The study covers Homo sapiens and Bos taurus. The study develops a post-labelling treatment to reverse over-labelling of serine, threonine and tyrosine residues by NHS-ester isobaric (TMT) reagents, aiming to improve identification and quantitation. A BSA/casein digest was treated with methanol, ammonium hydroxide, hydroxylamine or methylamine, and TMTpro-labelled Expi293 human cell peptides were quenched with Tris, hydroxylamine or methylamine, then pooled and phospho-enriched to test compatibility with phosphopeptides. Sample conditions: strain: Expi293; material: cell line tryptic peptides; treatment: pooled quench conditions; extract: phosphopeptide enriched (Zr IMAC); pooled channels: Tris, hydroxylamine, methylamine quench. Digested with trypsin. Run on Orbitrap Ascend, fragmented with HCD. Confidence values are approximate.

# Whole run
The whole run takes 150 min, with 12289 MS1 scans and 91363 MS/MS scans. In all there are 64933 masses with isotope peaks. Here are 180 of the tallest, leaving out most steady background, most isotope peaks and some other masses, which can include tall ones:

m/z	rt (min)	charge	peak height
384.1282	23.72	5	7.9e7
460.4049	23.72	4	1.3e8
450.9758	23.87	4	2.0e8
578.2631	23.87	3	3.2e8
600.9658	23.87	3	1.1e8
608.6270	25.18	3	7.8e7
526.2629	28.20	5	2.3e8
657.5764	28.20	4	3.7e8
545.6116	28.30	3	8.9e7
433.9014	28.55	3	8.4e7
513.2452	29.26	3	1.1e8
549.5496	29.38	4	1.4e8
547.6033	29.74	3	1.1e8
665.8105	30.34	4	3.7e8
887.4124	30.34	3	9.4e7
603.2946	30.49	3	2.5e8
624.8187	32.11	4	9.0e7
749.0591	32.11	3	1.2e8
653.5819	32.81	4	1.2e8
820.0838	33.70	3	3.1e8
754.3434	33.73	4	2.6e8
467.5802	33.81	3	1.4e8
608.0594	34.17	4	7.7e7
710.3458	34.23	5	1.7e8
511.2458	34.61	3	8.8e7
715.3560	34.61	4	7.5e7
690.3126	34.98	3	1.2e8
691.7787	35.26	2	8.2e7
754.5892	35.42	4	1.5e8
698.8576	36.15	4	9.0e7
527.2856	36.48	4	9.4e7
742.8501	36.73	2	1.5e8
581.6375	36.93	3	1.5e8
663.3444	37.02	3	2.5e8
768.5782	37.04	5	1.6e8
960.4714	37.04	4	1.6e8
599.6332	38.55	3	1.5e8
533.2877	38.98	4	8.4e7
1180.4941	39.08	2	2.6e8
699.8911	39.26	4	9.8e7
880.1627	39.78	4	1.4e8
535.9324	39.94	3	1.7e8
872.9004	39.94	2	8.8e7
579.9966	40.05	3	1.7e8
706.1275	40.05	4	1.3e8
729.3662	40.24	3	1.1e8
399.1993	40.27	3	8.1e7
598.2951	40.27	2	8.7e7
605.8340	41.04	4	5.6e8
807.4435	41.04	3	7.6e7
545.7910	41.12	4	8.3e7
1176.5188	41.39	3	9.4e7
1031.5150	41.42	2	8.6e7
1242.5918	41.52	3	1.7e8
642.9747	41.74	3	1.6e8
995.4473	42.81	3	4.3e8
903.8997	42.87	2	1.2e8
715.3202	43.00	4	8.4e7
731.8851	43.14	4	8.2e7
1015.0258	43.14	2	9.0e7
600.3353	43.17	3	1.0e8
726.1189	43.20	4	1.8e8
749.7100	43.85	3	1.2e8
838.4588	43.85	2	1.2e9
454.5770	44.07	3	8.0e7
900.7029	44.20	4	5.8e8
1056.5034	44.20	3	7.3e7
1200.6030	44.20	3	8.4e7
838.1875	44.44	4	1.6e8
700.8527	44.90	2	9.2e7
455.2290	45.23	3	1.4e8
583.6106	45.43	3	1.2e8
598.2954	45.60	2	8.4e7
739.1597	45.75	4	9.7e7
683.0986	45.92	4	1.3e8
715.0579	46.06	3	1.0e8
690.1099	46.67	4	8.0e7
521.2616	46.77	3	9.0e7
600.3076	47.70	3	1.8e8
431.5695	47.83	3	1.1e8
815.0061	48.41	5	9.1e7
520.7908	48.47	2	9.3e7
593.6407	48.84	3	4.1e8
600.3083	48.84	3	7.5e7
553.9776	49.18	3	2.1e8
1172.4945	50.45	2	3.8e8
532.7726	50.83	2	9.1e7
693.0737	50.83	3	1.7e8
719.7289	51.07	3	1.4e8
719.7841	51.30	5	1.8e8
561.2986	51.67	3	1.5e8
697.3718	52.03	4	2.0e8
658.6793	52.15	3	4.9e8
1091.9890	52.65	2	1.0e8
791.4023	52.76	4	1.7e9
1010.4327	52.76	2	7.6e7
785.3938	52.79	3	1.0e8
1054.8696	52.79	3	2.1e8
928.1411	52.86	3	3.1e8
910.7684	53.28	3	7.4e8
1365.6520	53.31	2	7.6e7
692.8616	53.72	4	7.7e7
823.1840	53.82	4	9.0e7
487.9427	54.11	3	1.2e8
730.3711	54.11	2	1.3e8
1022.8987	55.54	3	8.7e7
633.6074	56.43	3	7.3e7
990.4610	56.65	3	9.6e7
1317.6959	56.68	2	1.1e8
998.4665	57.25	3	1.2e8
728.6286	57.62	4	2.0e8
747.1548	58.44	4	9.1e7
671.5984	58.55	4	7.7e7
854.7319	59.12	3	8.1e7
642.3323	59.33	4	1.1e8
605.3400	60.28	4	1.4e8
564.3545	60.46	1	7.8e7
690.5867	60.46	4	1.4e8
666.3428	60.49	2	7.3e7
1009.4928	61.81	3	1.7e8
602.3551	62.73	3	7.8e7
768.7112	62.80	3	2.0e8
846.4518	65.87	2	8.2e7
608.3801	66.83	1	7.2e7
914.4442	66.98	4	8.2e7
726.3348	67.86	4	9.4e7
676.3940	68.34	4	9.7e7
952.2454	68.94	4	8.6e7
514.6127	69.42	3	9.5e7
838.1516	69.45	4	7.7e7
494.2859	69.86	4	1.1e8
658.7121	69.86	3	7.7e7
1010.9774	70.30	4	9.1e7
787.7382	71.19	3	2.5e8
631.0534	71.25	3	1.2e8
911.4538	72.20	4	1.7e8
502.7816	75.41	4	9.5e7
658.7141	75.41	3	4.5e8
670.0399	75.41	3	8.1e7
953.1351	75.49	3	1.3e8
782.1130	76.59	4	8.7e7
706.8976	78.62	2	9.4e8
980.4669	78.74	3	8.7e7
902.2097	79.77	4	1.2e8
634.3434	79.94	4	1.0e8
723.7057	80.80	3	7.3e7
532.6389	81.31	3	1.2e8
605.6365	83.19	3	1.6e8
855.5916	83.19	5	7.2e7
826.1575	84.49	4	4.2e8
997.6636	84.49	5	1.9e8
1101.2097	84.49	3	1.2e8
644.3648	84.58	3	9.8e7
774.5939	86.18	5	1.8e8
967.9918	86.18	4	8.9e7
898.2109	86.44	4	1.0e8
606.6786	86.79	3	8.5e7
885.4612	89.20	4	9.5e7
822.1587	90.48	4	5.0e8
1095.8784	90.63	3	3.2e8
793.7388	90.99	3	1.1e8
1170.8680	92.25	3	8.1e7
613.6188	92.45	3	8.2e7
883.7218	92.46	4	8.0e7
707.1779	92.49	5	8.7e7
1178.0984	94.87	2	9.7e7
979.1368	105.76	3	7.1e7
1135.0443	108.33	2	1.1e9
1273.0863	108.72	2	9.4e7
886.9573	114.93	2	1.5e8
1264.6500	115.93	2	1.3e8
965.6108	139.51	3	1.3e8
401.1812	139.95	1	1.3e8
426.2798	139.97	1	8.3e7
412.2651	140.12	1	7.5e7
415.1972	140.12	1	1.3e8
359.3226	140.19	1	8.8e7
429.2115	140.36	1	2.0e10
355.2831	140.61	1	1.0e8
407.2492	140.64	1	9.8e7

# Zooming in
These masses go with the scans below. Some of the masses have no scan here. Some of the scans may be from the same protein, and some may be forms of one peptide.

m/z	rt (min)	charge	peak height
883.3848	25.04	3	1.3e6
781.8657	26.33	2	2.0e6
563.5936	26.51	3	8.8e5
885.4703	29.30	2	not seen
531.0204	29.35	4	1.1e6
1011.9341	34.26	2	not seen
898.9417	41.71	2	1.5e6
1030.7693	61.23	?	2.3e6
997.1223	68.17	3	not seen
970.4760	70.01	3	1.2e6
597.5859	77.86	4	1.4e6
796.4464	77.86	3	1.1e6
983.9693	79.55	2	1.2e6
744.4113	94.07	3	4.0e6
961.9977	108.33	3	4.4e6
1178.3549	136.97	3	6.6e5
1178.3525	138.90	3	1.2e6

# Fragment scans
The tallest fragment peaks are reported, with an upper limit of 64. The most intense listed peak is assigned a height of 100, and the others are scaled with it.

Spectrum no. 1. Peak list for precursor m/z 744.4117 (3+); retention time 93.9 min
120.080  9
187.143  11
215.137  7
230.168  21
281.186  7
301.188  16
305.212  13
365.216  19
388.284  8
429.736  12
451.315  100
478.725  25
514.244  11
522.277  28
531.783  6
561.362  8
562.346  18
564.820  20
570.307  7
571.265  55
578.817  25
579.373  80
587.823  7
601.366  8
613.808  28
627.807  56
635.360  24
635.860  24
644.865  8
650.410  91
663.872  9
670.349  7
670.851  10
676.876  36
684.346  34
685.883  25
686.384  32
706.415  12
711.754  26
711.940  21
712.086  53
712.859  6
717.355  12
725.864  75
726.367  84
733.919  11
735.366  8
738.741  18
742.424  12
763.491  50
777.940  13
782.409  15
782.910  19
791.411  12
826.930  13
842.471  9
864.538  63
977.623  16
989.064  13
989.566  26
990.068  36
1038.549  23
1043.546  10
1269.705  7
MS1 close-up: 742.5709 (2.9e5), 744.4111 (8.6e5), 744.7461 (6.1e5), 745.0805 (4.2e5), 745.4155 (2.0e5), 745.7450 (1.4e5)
Fragment assignments: int LT-CO (187.143); int LT (215.137); b3-H3PO4++ (301.188); tag ion (305.212); b4-H3PO4++ (365.216); b5-H3PO4++ (429.736); y1+ (451.315); b5++ (478.725); b6++ (514.244); b7-H3PO4++ (522.277); y2-H2O+ (561.362); y2-NH3+ (562.346); b7++ (571.265); b8-H3PO4++ (578.817); y2+ (579.373); b3-H3PO4+ (601.366); b8++ (627.807); b9-H3PO4++ (635.360); b9-H3PO4++ 13C (635.860); y3+ (650.410); b9++ (684.346); b10-H3PO4++ (685.883); b10-H3PO4++ 13C (686.384); precursor-H3PO4+++ (711.754); precursor-H3PO4+++ 13C (712.086); b10-H2O++ (725.864); b10-H2O++ 13C (726.367); precursor-NH3+++ (738.741); b11-H3PO4++ (742.424); y4+ (763.491); b12-H3PO4++ (777.940); b11-H2O++ (782.409); b11-H2O++ 13C (782.910); b11++ (791.411); b12++ (826.930); y5+ (864.538); y6+ (977.623); b7-H3PO4+ (1043.546); b9-H3PO4+ (1269.705)
Candidate: [TMTpro]-RAS[Phospho]QEANLLTLAQK[TMTpro]
P(correct): 99%
Not ruled out: none close

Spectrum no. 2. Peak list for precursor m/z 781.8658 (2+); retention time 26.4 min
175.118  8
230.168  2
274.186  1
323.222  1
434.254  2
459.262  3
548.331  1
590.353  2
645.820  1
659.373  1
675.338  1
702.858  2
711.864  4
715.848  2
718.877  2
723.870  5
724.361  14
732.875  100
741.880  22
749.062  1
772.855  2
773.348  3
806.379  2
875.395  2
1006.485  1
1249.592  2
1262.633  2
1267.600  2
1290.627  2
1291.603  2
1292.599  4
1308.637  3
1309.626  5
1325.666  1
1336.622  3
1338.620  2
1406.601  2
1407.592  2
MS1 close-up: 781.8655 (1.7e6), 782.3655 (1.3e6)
Fragment assignments: y1+ (175.118); y2+ (274.186); b1+ (434.254); y4+ (459.262); b2+ (590.353); b9-H3PO4++ (645.820); b3-H3PO4+ (659.373); y6+ (675.338); precursor-H3PO4++ (732.875); precursor-H2O++ (772.855); precursor-NH3++ (773.348); y7+ (806.379); y8-H3PO4+ (875.395); b6-H3PO4+ (1006.485); b9-H3PO4+ (1290.627)
Candidate: [TMTpro]-ERS[Phospho]MSENAVR
P(correct): 99%
Not ruled out: none close

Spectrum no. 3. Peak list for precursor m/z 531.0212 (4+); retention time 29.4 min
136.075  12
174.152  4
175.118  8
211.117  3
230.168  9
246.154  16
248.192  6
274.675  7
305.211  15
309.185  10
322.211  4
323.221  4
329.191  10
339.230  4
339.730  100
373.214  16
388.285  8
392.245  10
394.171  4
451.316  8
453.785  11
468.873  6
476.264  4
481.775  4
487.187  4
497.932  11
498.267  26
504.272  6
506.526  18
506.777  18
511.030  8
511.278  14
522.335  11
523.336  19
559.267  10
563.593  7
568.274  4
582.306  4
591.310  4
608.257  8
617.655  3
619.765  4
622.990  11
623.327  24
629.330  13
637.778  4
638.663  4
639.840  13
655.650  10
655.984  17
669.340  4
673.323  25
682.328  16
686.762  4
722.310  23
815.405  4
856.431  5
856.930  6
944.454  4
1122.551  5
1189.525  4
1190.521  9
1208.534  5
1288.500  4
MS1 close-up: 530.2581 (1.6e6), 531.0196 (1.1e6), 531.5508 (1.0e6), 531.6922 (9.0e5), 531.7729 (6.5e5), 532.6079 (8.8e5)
Fragment assignments: b2++ (274.675); tag ion (305.211); b3-H3PO4++ (309.185); y3++ (339.730); b4-H3PO4++ (373.214); b1+ (392.245); y1+ (451.316); y5++ (453.785); precursor-H3PO4++++ (506.526); precursor-H3PO4++++ 13C (506.777); b7-H3PO4++ (559.267); y7-H2O++ (582.306); y7++ (591.310); b7++ (608.257); y8++ (639.840); b9-H3PO4++ (673.323); b9++ (722.310)
Candidate: [TMTpro]-SRS[Phospho]QPC[Carbamidomethyl]DLDARK[TMTpro]
P(correct): 98%
Not ruled out: none close

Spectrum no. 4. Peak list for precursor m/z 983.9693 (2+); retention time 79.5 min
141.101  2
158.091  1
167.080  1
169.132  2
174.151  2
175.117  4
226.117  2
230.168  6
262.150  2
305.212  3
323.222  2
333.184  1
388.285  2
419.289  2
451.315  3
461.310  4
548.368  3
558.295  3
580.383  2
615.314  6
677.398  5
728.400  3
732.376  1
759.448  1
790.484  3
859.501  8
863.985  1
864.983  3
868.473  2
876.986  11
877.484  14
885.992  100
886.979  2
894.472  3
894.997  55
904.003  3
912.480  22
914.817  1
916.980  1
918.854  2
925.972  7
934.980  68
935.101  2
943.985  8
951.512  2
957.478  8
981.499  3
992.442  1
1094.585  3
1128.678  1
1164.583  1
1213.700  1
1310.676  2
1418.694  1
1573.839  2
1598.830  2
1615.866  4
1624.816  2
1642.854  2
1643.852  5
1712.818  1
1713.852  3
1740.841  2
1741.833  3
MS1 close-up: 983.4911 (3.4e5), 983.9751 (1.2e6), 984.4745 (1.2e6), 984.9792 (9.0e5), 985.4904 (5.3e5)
Fragment assignments: y1-NH3+ (158.091); y1+ (175.117); y2+ (262.150); tag ion (305.212); y3+ (333.184); b1+ (461.310); y5+ (558.295); a2+ (580.383); y6+ (615.314); b3-H3PO4+ (677.398); y7+ (728.400); b4-H3PO4+ (790.484); y9-H2O+ (894.472); y9+ (912.480); precursor-H3PO4++ (934.980); b5-H3PO4+ (957.478); y10-H3PO4+ (981.499); y11-H3PO4+ (1094.585)
Candidate: [TMTpro]-RFS[Phospho]LS[Phospho]PSLGPQASR
P(correct): 98%
Not ruled out: none close

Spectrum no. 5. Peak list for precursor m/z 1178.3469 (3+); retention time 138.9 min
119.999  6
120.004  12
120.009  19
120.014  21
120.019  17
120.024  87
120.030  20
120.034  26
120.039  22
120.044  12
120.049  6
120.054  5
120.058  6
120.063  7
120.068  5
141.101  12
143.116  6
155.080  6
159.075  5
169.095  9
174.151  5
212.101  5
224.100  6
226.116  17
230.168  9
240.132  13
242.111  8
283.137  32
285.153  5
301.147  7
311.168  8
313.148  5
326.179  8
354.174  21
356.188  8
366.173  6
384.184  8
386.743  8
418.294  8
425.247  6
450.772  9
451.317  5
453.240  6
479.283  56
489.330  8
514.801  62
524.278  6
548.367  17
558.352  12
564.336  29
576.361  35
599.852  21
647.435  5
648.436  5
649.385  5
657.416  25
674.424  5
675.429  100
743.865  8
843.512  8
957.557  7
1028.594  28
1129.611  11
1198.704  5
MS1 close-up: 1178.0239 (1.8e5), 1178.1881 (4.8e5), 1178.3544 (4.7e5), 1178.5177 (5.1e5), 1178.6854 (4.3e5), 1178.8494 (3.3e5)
Fragment assignments: int PAN (283.137); int TPN (313.148); int PANA (354.174); b1+ (418.294); y1+ (451.317); a3+ (548.367); b3-H2O+ (558.352); b3+ (576.361); a4+ (647.435); b4-H2O+ (657.416); b4+ (675.429); b6+ (843.512); b7+ (957.557); b8+ (1028.594)
Candidate: [TMTpro]-ISAVPANAFDSTPNLK[TMTpro]GIFLRFNK[TMTpro]
P(correct): 90%
Not ruled out: none close

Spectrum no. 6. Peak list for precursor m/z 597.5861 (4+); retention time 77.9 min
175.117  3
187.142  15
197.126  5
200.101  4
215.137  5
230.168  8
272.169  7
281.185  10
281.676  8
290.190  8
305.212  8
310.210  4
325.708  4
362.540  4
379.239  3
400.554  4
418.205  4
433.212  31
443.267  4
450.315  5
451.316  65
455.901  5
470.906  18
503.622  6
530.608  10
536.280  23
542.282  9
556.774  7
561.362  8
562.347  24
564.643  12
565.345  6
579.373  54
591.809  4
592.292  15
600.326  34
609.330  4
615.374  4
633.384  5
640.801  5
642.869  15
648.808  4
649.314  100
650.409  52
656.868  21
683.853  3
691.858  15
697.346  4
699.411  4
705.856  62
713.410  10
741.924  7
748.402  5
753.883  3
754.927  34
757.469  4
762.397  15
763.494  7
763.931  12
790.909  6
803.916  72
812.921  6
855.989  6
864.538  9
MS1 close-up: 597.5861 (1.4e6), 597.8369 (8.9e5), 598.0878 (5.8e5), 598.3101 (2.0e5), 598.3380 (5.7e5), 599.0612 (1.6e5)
Compared with scan 1, the neutral mass is about 156.10 Da heavier. The peaks in common include that scan's y1+, y2+, y3+, y4+ and y5+. Moved by the same mass, divided by the ion's charge: that scan's b5++ to 556.774 (b6++ here), b6++ to 592.292 (b7++ here), b7++ to 649.314 (b8++ here), b8++ to 705.856 (b9++ here), b9++ to 762.397 (b10++ here).
Fragment assignments: int LT-CO (187.142); int LT-H2O (197.126); int AQ (200.101); int LT (215.137); y2-NH3++ (281.676); y2++ (290.190); tag ion (305.212); y3++ (325.708); b4-H3PO4++ (379.239); b8+++ (433.212); b5-H3PO4++ (443.267); y1+ (451.316); b9+++ (470.906); b11+++ (542.282); b6++ (556.774); y2-H2O+ (561.362); y2-NH3+ (562.347); y2+ (579.373); b7++ (592.292); b8-H3PO4++ (600.326); y3-NH3+ (633.384); b8-NH3++ (640.801); b8++ (649.314); y3+ (650.409); b9-H3PO4++ (656.868); b9-NH3++ (697.346); b9++ (705.856); b10-H3PO4++ (713.410); b10-NH3++ (753.883); b4-H3PO4+ (757.469); b10++ (762.397); y4+ (763.494); b11-H3PO4++ (763.931); b11-H2O++ (803.916); b11++ (812.921); b13-H3PO4++ (855.989); y5+ (864.538)
Candidate: [TMTpro]-RRAS[Phospho]QEANLLTLAQK[TMTpro]
P(correct): 99%
Not ruled out: none close

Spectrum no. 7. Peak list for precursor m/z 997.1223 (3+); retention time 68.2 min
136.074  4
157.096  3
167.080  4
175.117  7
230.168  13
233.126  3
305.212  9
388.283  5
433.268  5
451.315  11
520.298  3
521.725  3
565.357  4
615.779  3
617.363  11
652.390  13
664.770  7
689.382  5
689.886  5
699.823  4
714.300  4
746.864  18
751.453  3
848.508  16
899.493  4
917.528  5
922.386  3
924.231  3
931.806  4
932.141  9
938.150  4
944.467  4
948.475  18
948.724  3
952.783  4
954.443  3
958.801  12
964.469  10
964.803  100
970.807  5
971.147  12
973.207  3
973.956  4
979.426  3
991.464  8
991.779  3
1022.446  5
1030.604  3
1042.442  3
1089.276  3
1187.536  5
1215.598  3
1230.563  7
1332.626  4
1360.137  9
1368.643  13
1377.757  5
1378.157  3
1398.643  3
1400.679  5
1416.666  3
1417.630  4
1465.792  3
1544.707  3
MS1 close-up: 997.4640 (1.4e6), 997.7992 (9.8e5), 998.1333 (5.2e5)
Fragment assignments: imm Y (136.074); tag ion (305.212); y1+ (451.315); b6++ (521.725); y2+ (565.357); b9-H3PO4++ (615.779); b3-H3PO4+ (617.363); y3+ (652.390); b9++ (664.770); y10-H3PO4++ (689.382); y10-H3PO4++ 13C (689.886); b10++ (714.300); y4+ (751.453); y5+ (848.508); y6-H3PO4+ (917.528); b14-H2O++ (922.386); b6-H3PO4+ (944.467); precursor-H3PO4+++ (964.469); b15-NH3++ (979.426); b16-H3PO4++ (1022.446); y7-H3PO4+ (1030.604); b6+ (1042.442); b9-H3PO4+ (1230.563); y10-H3PO4+ (1377.757); b11-H3PO4+ (1416.666)
Candidate: [TMTpro]-RSS[Phospho]PDDGNDVSPYSLS[Phospho]PVSNK[TMTpro]
P(correct): 65%
Not ruled out: [TMTpro]-RS[Phospho]SPDDGNDVSPYSLS[Phospho]PVSNK[TMTpro] 15%; [TMTpro]-RSS[Phospho]PDDGNDVSPYS[Phospho]LSPVSNK[TMTpro] 15%
The site of the modification is ambiguous.

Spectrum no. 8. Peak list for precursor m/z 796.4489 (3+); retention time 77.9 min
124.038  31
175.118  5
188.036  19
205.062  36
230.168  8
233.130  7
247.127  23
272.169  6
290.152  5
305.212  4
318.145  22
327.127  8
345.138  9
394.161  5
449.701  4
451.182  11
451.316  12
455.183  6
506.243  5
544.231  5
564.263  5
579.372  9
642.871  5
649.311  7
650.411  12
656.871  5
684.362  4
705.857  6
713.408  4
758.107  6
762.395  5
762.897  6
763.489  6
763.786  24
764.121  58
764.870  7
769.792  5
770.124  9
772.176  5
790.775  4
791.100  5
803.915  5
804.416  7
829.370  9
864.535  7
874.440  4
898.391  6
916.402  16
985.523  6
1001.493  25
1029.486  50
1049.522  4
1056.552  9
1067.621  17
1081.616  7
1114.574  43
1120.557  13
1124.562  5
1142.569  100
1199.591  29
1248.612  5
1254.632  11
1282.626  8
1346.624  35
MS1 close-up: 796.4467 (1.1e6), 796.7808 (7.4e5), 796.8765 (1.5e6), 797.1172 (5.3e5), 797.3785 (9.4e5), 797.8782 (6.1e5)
Same neutral mass as scan 6, at another charge and at about the same time. The peaks in common include scan 6's b8++, b9++, b10++, y1+, y2+, y3+, y4+ and y5+.
Fragment assignments: tag ion (305.212); y1+ (451.316); y2+ (579.372); b8++ (649.311); y3+ (650.411); b9-H3PO4++ (656.871); b9++ (705.857); b10-H3PO4++ (713.408); b10++ (762.395); b10++ 13C (762.897); y4+ (763.489); precursor-H3PO4+++ (763.786); precursor-H3PO4+++ 13C (764.121); precursor-NH3+++ (790.775); b11-H2O++ (803.915); b11-NH3++ (804.416); y5+ (864.535)
Candidate: [TMTpro]-RRAS[Phospho]QEANLLTLAQK[TMTpro]
P(correct): 90%
Not ruled out: none close

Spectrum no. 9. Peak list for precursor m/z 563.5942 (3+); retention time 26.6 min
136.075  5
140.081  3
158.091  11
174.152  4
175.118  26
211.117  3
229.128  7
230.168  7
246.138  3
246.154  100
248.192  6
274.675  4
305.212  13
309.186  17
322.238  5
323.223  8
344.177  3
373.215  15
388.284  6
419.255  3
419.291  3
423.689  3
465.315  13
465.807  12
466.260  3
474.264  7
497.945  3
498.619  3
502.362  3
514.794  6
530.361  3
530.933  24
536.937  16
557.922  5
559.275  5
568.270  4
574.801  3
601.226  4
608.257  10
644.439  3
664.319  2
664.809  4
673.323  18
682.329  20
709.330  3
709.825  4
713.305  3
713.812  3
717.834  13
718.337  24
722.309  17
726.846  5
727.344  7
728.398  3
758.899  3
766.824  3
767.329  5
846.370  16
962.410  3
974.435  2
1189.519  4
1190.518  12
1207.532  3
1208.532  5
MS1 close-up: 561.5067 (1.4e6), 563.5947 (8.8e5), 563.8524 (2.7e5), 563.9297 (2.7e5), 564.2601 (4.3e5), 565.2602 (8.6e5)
Against scan 3, this peptide measures about 432.29 Da lighter. The peaks in common include that scan's b2++, b7++ and b9++. Shifted by that mass, divided by the ion's charge: that scan's y8++ to 423.689 (y7++ here).
Fragment assignments: y1-NH3+ (158.091); y1+ (175.118); y2-NH3+ (229.128); y2+ (246.154); b2++ (274.675); tag ion (305.212); b3-H3PO4++ (309.186); b4-H3PO4++ (373.215); y7++ (423.689); y4+ (474.264); precursor-H3PO4+++ (530.933); precursor-NH3+++ (557.922); int PC[Carbamidomethyl]DLD (601.226); b7++ (608.257); b9-H3PO4++ (673.323); b9-H2O++ (713.305); b9-H2O++ 13C (713.812); b9++ (722.309); y7+ (846.370); y8+ (974.435)
Candidate: [TMTpro]-SRS[Phospho]QPC[Carbamidomethyl]DLDAR
P(correct): 90%
Not ruled out: [TMTpro]-S[Phospho]RSQPC[Carbamidomethyl]DLDAR 5%
The site of the modification is ambiguous.

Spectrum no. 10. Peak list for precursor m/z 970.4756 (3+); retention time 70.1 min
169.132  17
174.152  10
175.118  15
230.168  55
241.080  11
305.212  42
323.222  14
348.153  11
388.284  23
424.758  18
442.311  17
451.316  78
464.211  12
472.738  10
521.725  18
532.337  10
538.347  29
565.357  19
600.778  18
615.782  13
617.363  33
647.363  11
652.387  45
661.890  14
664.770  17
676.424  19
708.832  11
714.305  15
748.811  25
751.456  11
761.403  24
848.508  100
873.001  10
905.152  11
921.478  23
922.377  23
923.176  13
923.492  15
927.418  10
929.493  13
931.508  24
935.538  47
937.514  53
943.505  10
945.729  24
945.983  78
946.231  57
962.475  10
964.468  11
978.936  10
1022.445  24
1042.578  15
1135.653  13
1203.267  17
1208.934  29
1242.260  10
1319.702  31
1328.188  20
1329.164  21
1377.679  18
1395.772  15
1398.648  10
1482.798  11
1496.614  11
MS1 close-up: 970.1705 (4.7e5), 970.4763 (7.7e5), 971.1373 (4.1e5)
Fragment assignments: tag ion (305.212); int SPY (348.153); y5++ (424.758); y1+ (451.316); b5++ (464.211); b6-H3PO4++ (472.738); b6++ (521.725); y2+ (565.357); b9-H3PO4++ (615.782); b3-H3PO4+ (617.363); y3+ (652.387); b9++ (664.770); b11-H3PO4++ (708.832); b10++ (714.305); b11-H2O++ (748.811); y4+ (751.456); y5+ (848.508); b5+ (927.418); y6+ (935.538); precursor-H2O+++ (964.468); b15-H2O++ (978.936); b16-H2O++ (1022.445); y8+ (1135.653); y10+ (1395.772); y11+ (1482.798); b11-H2O+ (1496.614)
Candidate: [TMTpro]-RSS[Phospho]PDDGNDVSPYSLSPVSNK[TMTpro]
P(correct): 80%
Not ruled out: [TMTpro]-RS[Phospho]SPDDGNDVSPYSLSPVSNK[TMTpro] 15%
The site of the modification is ambiguous.

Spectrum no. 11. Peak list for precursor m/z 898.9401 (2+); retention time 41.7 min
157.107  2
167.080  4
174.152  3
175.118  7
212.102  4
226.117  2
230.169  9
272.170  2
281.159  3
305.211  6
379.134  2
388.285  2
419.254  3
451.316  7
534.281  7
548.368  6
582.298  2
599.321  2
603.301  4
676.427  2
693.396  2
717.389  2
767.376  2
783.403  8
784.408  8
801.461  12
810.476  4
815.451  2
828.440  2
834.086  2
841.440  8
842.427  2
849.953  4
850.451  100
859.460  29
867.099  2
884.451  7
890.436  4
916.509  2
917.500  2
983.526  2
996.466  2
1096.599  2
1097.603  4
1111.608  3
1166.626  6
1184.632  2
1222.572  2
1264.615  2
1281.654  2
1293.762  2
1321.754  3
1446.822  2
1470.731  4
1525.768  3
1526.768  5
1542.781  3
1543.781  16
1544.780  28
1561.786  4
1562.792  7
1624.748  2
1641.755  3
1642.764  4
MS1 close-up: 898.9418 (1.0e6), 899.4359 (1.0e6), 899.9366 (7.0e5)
Fragment assignments: y1-H2O+ (157.107); y1+ (175.118); tag ion (305.211); b1+ (419.254); b2+ (534.281); y5-NH3+ (582.298); y5+ (599.321); b3-H3PO4+ (603.301); y7+ (783.403); y7+ 13C (784.408); b5-H3PO4+ (815.451); precursor-H3PO4++ (849.953); y8+ (884.451); y9+ (983.526); b6-H2O+ (996.466); y10+ (1096.599)
Candidate: [TMTpro]-NDS[Phospho]LVTPSPQQAR
P(correct): 99%
Not ruled out: none close

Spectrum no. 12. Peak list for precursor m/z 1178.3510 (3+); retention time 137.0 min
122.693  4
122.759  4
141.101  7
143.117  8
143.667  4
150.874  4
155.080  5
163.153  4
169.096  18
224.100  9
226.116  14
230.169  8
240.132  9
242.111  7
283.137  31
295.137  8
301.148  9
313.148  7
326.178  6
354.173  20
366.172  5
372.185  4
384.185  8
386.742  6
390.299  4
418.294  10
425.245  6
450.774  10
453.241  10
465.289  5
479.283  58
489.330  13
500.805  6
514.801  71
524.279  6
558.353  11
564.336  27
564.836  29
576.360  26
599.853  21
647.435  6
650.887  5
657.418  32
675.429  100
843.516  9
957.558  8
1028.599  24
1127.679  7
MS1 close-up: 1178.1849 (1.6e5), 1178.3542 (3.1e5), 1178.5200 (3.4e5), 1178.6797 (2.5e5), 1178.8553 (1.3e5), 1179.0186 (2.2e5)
The same precursor as scan 5, but 2 min earlier. The peaks in common include that scan's b1+, b3+, b4+, b6+, b7+ and b8+.
Fragment assignments: int PAN (283.137); int TPN-H2O (295.137); int TPN (313.148); int PANA (354.173); a1+ (390.299); b1+ (418.294); b3-H2O+ (558.353); y6++ (564.836); b3+ (576.360); a4+ (647.435); b4-H2O+ (657.418); b4+ (675.429); b6+ (843.516); b7+ (957.558); b8+ (1028.599)
Candidate: [TMTpro]-ISAVPANAFDSTPNLK[TMTpro]GIFLRFNK[TMTpro]
P(correct): 85%
Not ruled out: none close

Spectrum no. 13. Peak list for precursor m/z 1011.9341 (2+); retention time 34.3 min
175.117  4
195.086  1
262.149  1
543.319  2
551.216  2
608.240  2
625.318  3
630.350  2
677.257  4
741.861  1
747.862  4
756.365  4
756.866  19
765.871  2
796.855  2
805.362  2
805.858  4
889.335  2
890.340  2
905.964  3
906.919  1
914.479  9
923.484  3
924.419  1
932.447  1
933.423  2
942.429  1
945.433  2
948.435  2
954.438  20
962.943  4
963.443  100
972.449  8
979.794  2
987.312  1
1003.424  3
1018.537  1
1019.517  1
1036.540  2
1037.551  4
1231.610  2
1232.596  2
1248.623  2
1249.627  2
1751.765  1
Fragment assignments: y1+ (175.117); y2+ (262.149); y5+ (543.319); b6+ (551.216); b7+ (608.240); y6+ (630.350); b8-H3PO4+ (677.257); y14-H3PO4++ (756.365); b16-H3PO4++ (796.855); b10-H3PO4+ (889.335); b10-H3PO4+ 13C (890.340); precursor-H3PO4++ (962.943); b10+ (987.312); precursor-NH3++ (1003.424); y9-H2O+ (1018.537); y9-NH3+ (1019.517); y9+ (1036.540); y11+ (1248.623); y11+ 13C (1249.627)
Candidate: [Acetyl]-AAGGDHGS[Phospho]PDSYRSPLASR
P(correct): 99%
Not ruled out: none close

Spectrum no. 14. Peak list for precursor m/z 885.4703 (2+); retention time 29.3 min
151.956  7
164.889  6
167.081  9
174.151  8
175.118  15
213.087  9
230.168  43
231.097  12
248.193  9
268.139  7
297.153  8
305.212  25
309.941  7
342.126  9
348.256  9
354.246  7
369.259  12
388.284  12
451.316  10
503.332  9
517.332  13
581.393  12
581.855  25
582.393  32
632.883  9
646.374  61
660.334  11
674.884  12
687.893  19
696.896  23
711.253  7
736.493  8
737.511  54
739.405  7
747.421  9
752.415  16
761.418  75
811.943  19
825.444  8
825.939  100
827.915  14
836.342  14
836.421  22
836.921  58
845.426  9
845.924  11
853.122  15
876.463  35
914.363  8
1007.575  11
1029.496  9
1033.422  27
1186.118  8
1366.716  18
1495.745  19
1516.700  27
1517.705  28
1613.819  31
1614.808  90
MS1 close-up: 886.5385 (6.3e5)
Fragment assignments: no ion series assigned
Candidate: unassigned

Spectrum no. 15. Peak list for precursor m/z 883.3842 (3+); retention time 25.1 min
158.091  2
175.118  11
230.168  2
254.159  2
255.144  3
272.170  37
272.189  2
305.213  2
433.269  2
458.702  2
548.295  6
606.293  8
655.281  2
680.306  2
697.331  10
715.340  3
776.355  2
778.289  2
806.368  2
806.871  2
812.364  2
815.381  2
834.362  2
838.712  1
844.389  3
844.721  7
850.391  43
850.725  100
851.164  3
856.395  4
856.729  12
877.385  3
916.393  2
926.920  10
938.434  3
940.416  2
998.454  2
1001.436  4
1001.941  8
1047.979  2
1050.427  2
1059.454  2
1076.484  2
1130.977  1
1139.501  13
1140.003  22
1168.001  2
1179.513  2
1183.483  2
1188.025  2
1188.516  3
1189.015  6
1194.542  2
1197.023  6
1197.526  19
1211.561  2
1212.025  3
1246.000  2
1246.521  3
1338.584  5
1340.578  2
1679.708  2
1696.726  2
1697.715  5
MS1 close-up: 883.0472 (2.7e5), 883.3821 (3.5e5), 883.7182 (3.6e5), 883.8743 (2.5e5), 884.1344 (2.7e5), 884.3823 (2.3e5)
Fragment assignments: y1-NH3+ (158.091); y1+ (175.118); y2-H2O+ (254.159); y2-NH3+ (255.144); y2+ (272.170); tag ion (305.213); b1+ (433.269); b2+ (548.295); y8-H3PO4+ (697.331); y8-NH3+ (778.289); y17-H3PO4++ (806.871); y9-H3PO4+ (812.364); precursor-H3PO4+++ (850.725); precursor-H2O+++ (877.385); b6+ (938.434); y21-H3PO4++ (1001.941); y22-H3PO4++ (1059.454); b21-H3PO4++ (1140.003); b22-H3PO4++ (1188.516); b22-H3PO4++ 13C (1189.015)
Candidate: [TMTpro]-QDSSSEVGENGRSTDQGGGGS[Phospho]PR
P(correct): 85%
Not ruled out: none close

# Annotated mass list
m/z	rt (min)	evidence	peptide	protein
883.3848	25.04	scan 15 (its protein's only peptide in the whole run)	[TMTpro]-QDSSSEVGENGRSTDQGGGGS[Phospho]PR	USP24 (rests on one peptide)
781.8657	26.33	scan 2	[TMTpro]-ERS[Phospho]MSENAVR	MFF (or a close relative)
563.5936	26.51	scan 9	[TMTpro]-SRS[Phospho]QPC[Carbamidomethyl]DLDAR (site uncertain)	FAM53C
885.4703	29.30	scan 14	unlabelled	-
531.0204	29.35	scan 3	[TMTpro]-SRS[Phospho]QPC[Carbamidomethyl]DLDARK[TMTpro]	FAM53C
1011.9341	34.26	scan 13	[Acetyl]-AAGGDHGS[Phospho]PDSYRSPLASR	ADSL
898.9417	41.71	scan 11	[TMTpro]-NDS[Phospho]LVTPSPQQAR	MFF
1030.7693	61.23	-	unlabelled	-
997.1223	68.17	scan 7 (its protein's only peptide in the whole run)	[TMTpro]-RSS[Phospho]PDDGNDVSPYSLS[Phospho]PVSNK[TMTpro] (site uncertain)	FZR1 (rests on one peptide)
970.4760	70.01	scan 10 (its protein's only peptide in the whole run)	[TMTpro]-RSS[Phospho]PDDGNDVSPYSLSPVSNK[TMTpro] (site uncertain)	FZR1 (rests on one peptide)
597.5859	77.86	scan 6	[TMTpro]-RRAS[Phospho]QEANLLTLAQK[TMTpro]	MIDEAS
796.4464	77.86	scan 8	[TMTpro]-RRAS[Phospho]QEANLLTLAQK[TMTpro]	MIDEAS
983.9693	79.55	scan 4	[TMTpro]-RFS[Phospho]LS[Phospho]PSLGPQASR	FAM53C
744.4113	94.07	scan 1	[TMTpro]-RAS[Phospho]QEANLLTLAQK[TMTpro]	MIDEAS
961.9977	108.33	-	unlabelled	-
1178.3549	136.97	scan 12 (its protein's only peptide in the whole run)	[TMTpro]-ISAVPANAFDSTPNLK[TMTpro]GIFLRFNK[TMTpro]	PODN (rests on one peptide)
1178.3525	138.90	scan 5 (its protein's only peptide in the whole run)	[TMTpro]-ISAVPANAFDSTPNLK[TMTpro]GIFLRFNK[TMTpro]	PODN (rests on one peptide)

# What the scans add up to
- Scans 1, 6 and 8: 2 peptides of Mitotic deacetylase-associated SANT domain protein (MIDEAS, Q6PJG2). These scans cover residues 458-472 of its 1045 residues.
- Scans 2 and 11: 2 peptides of Isoform 2 of Mitochondrial fission factor (MFF, Q9GZY8-2). These scans cover residues 127-136 and 144-156 of its 291 residues. 1 of the peptides could also come from a close relative.
- Scans 3, 4 and 9: 3 peptides of Protein FAM53C (FAM53C, Q9NYF3). These scans cover residues 230-243 and 271-282 of its 392 residues.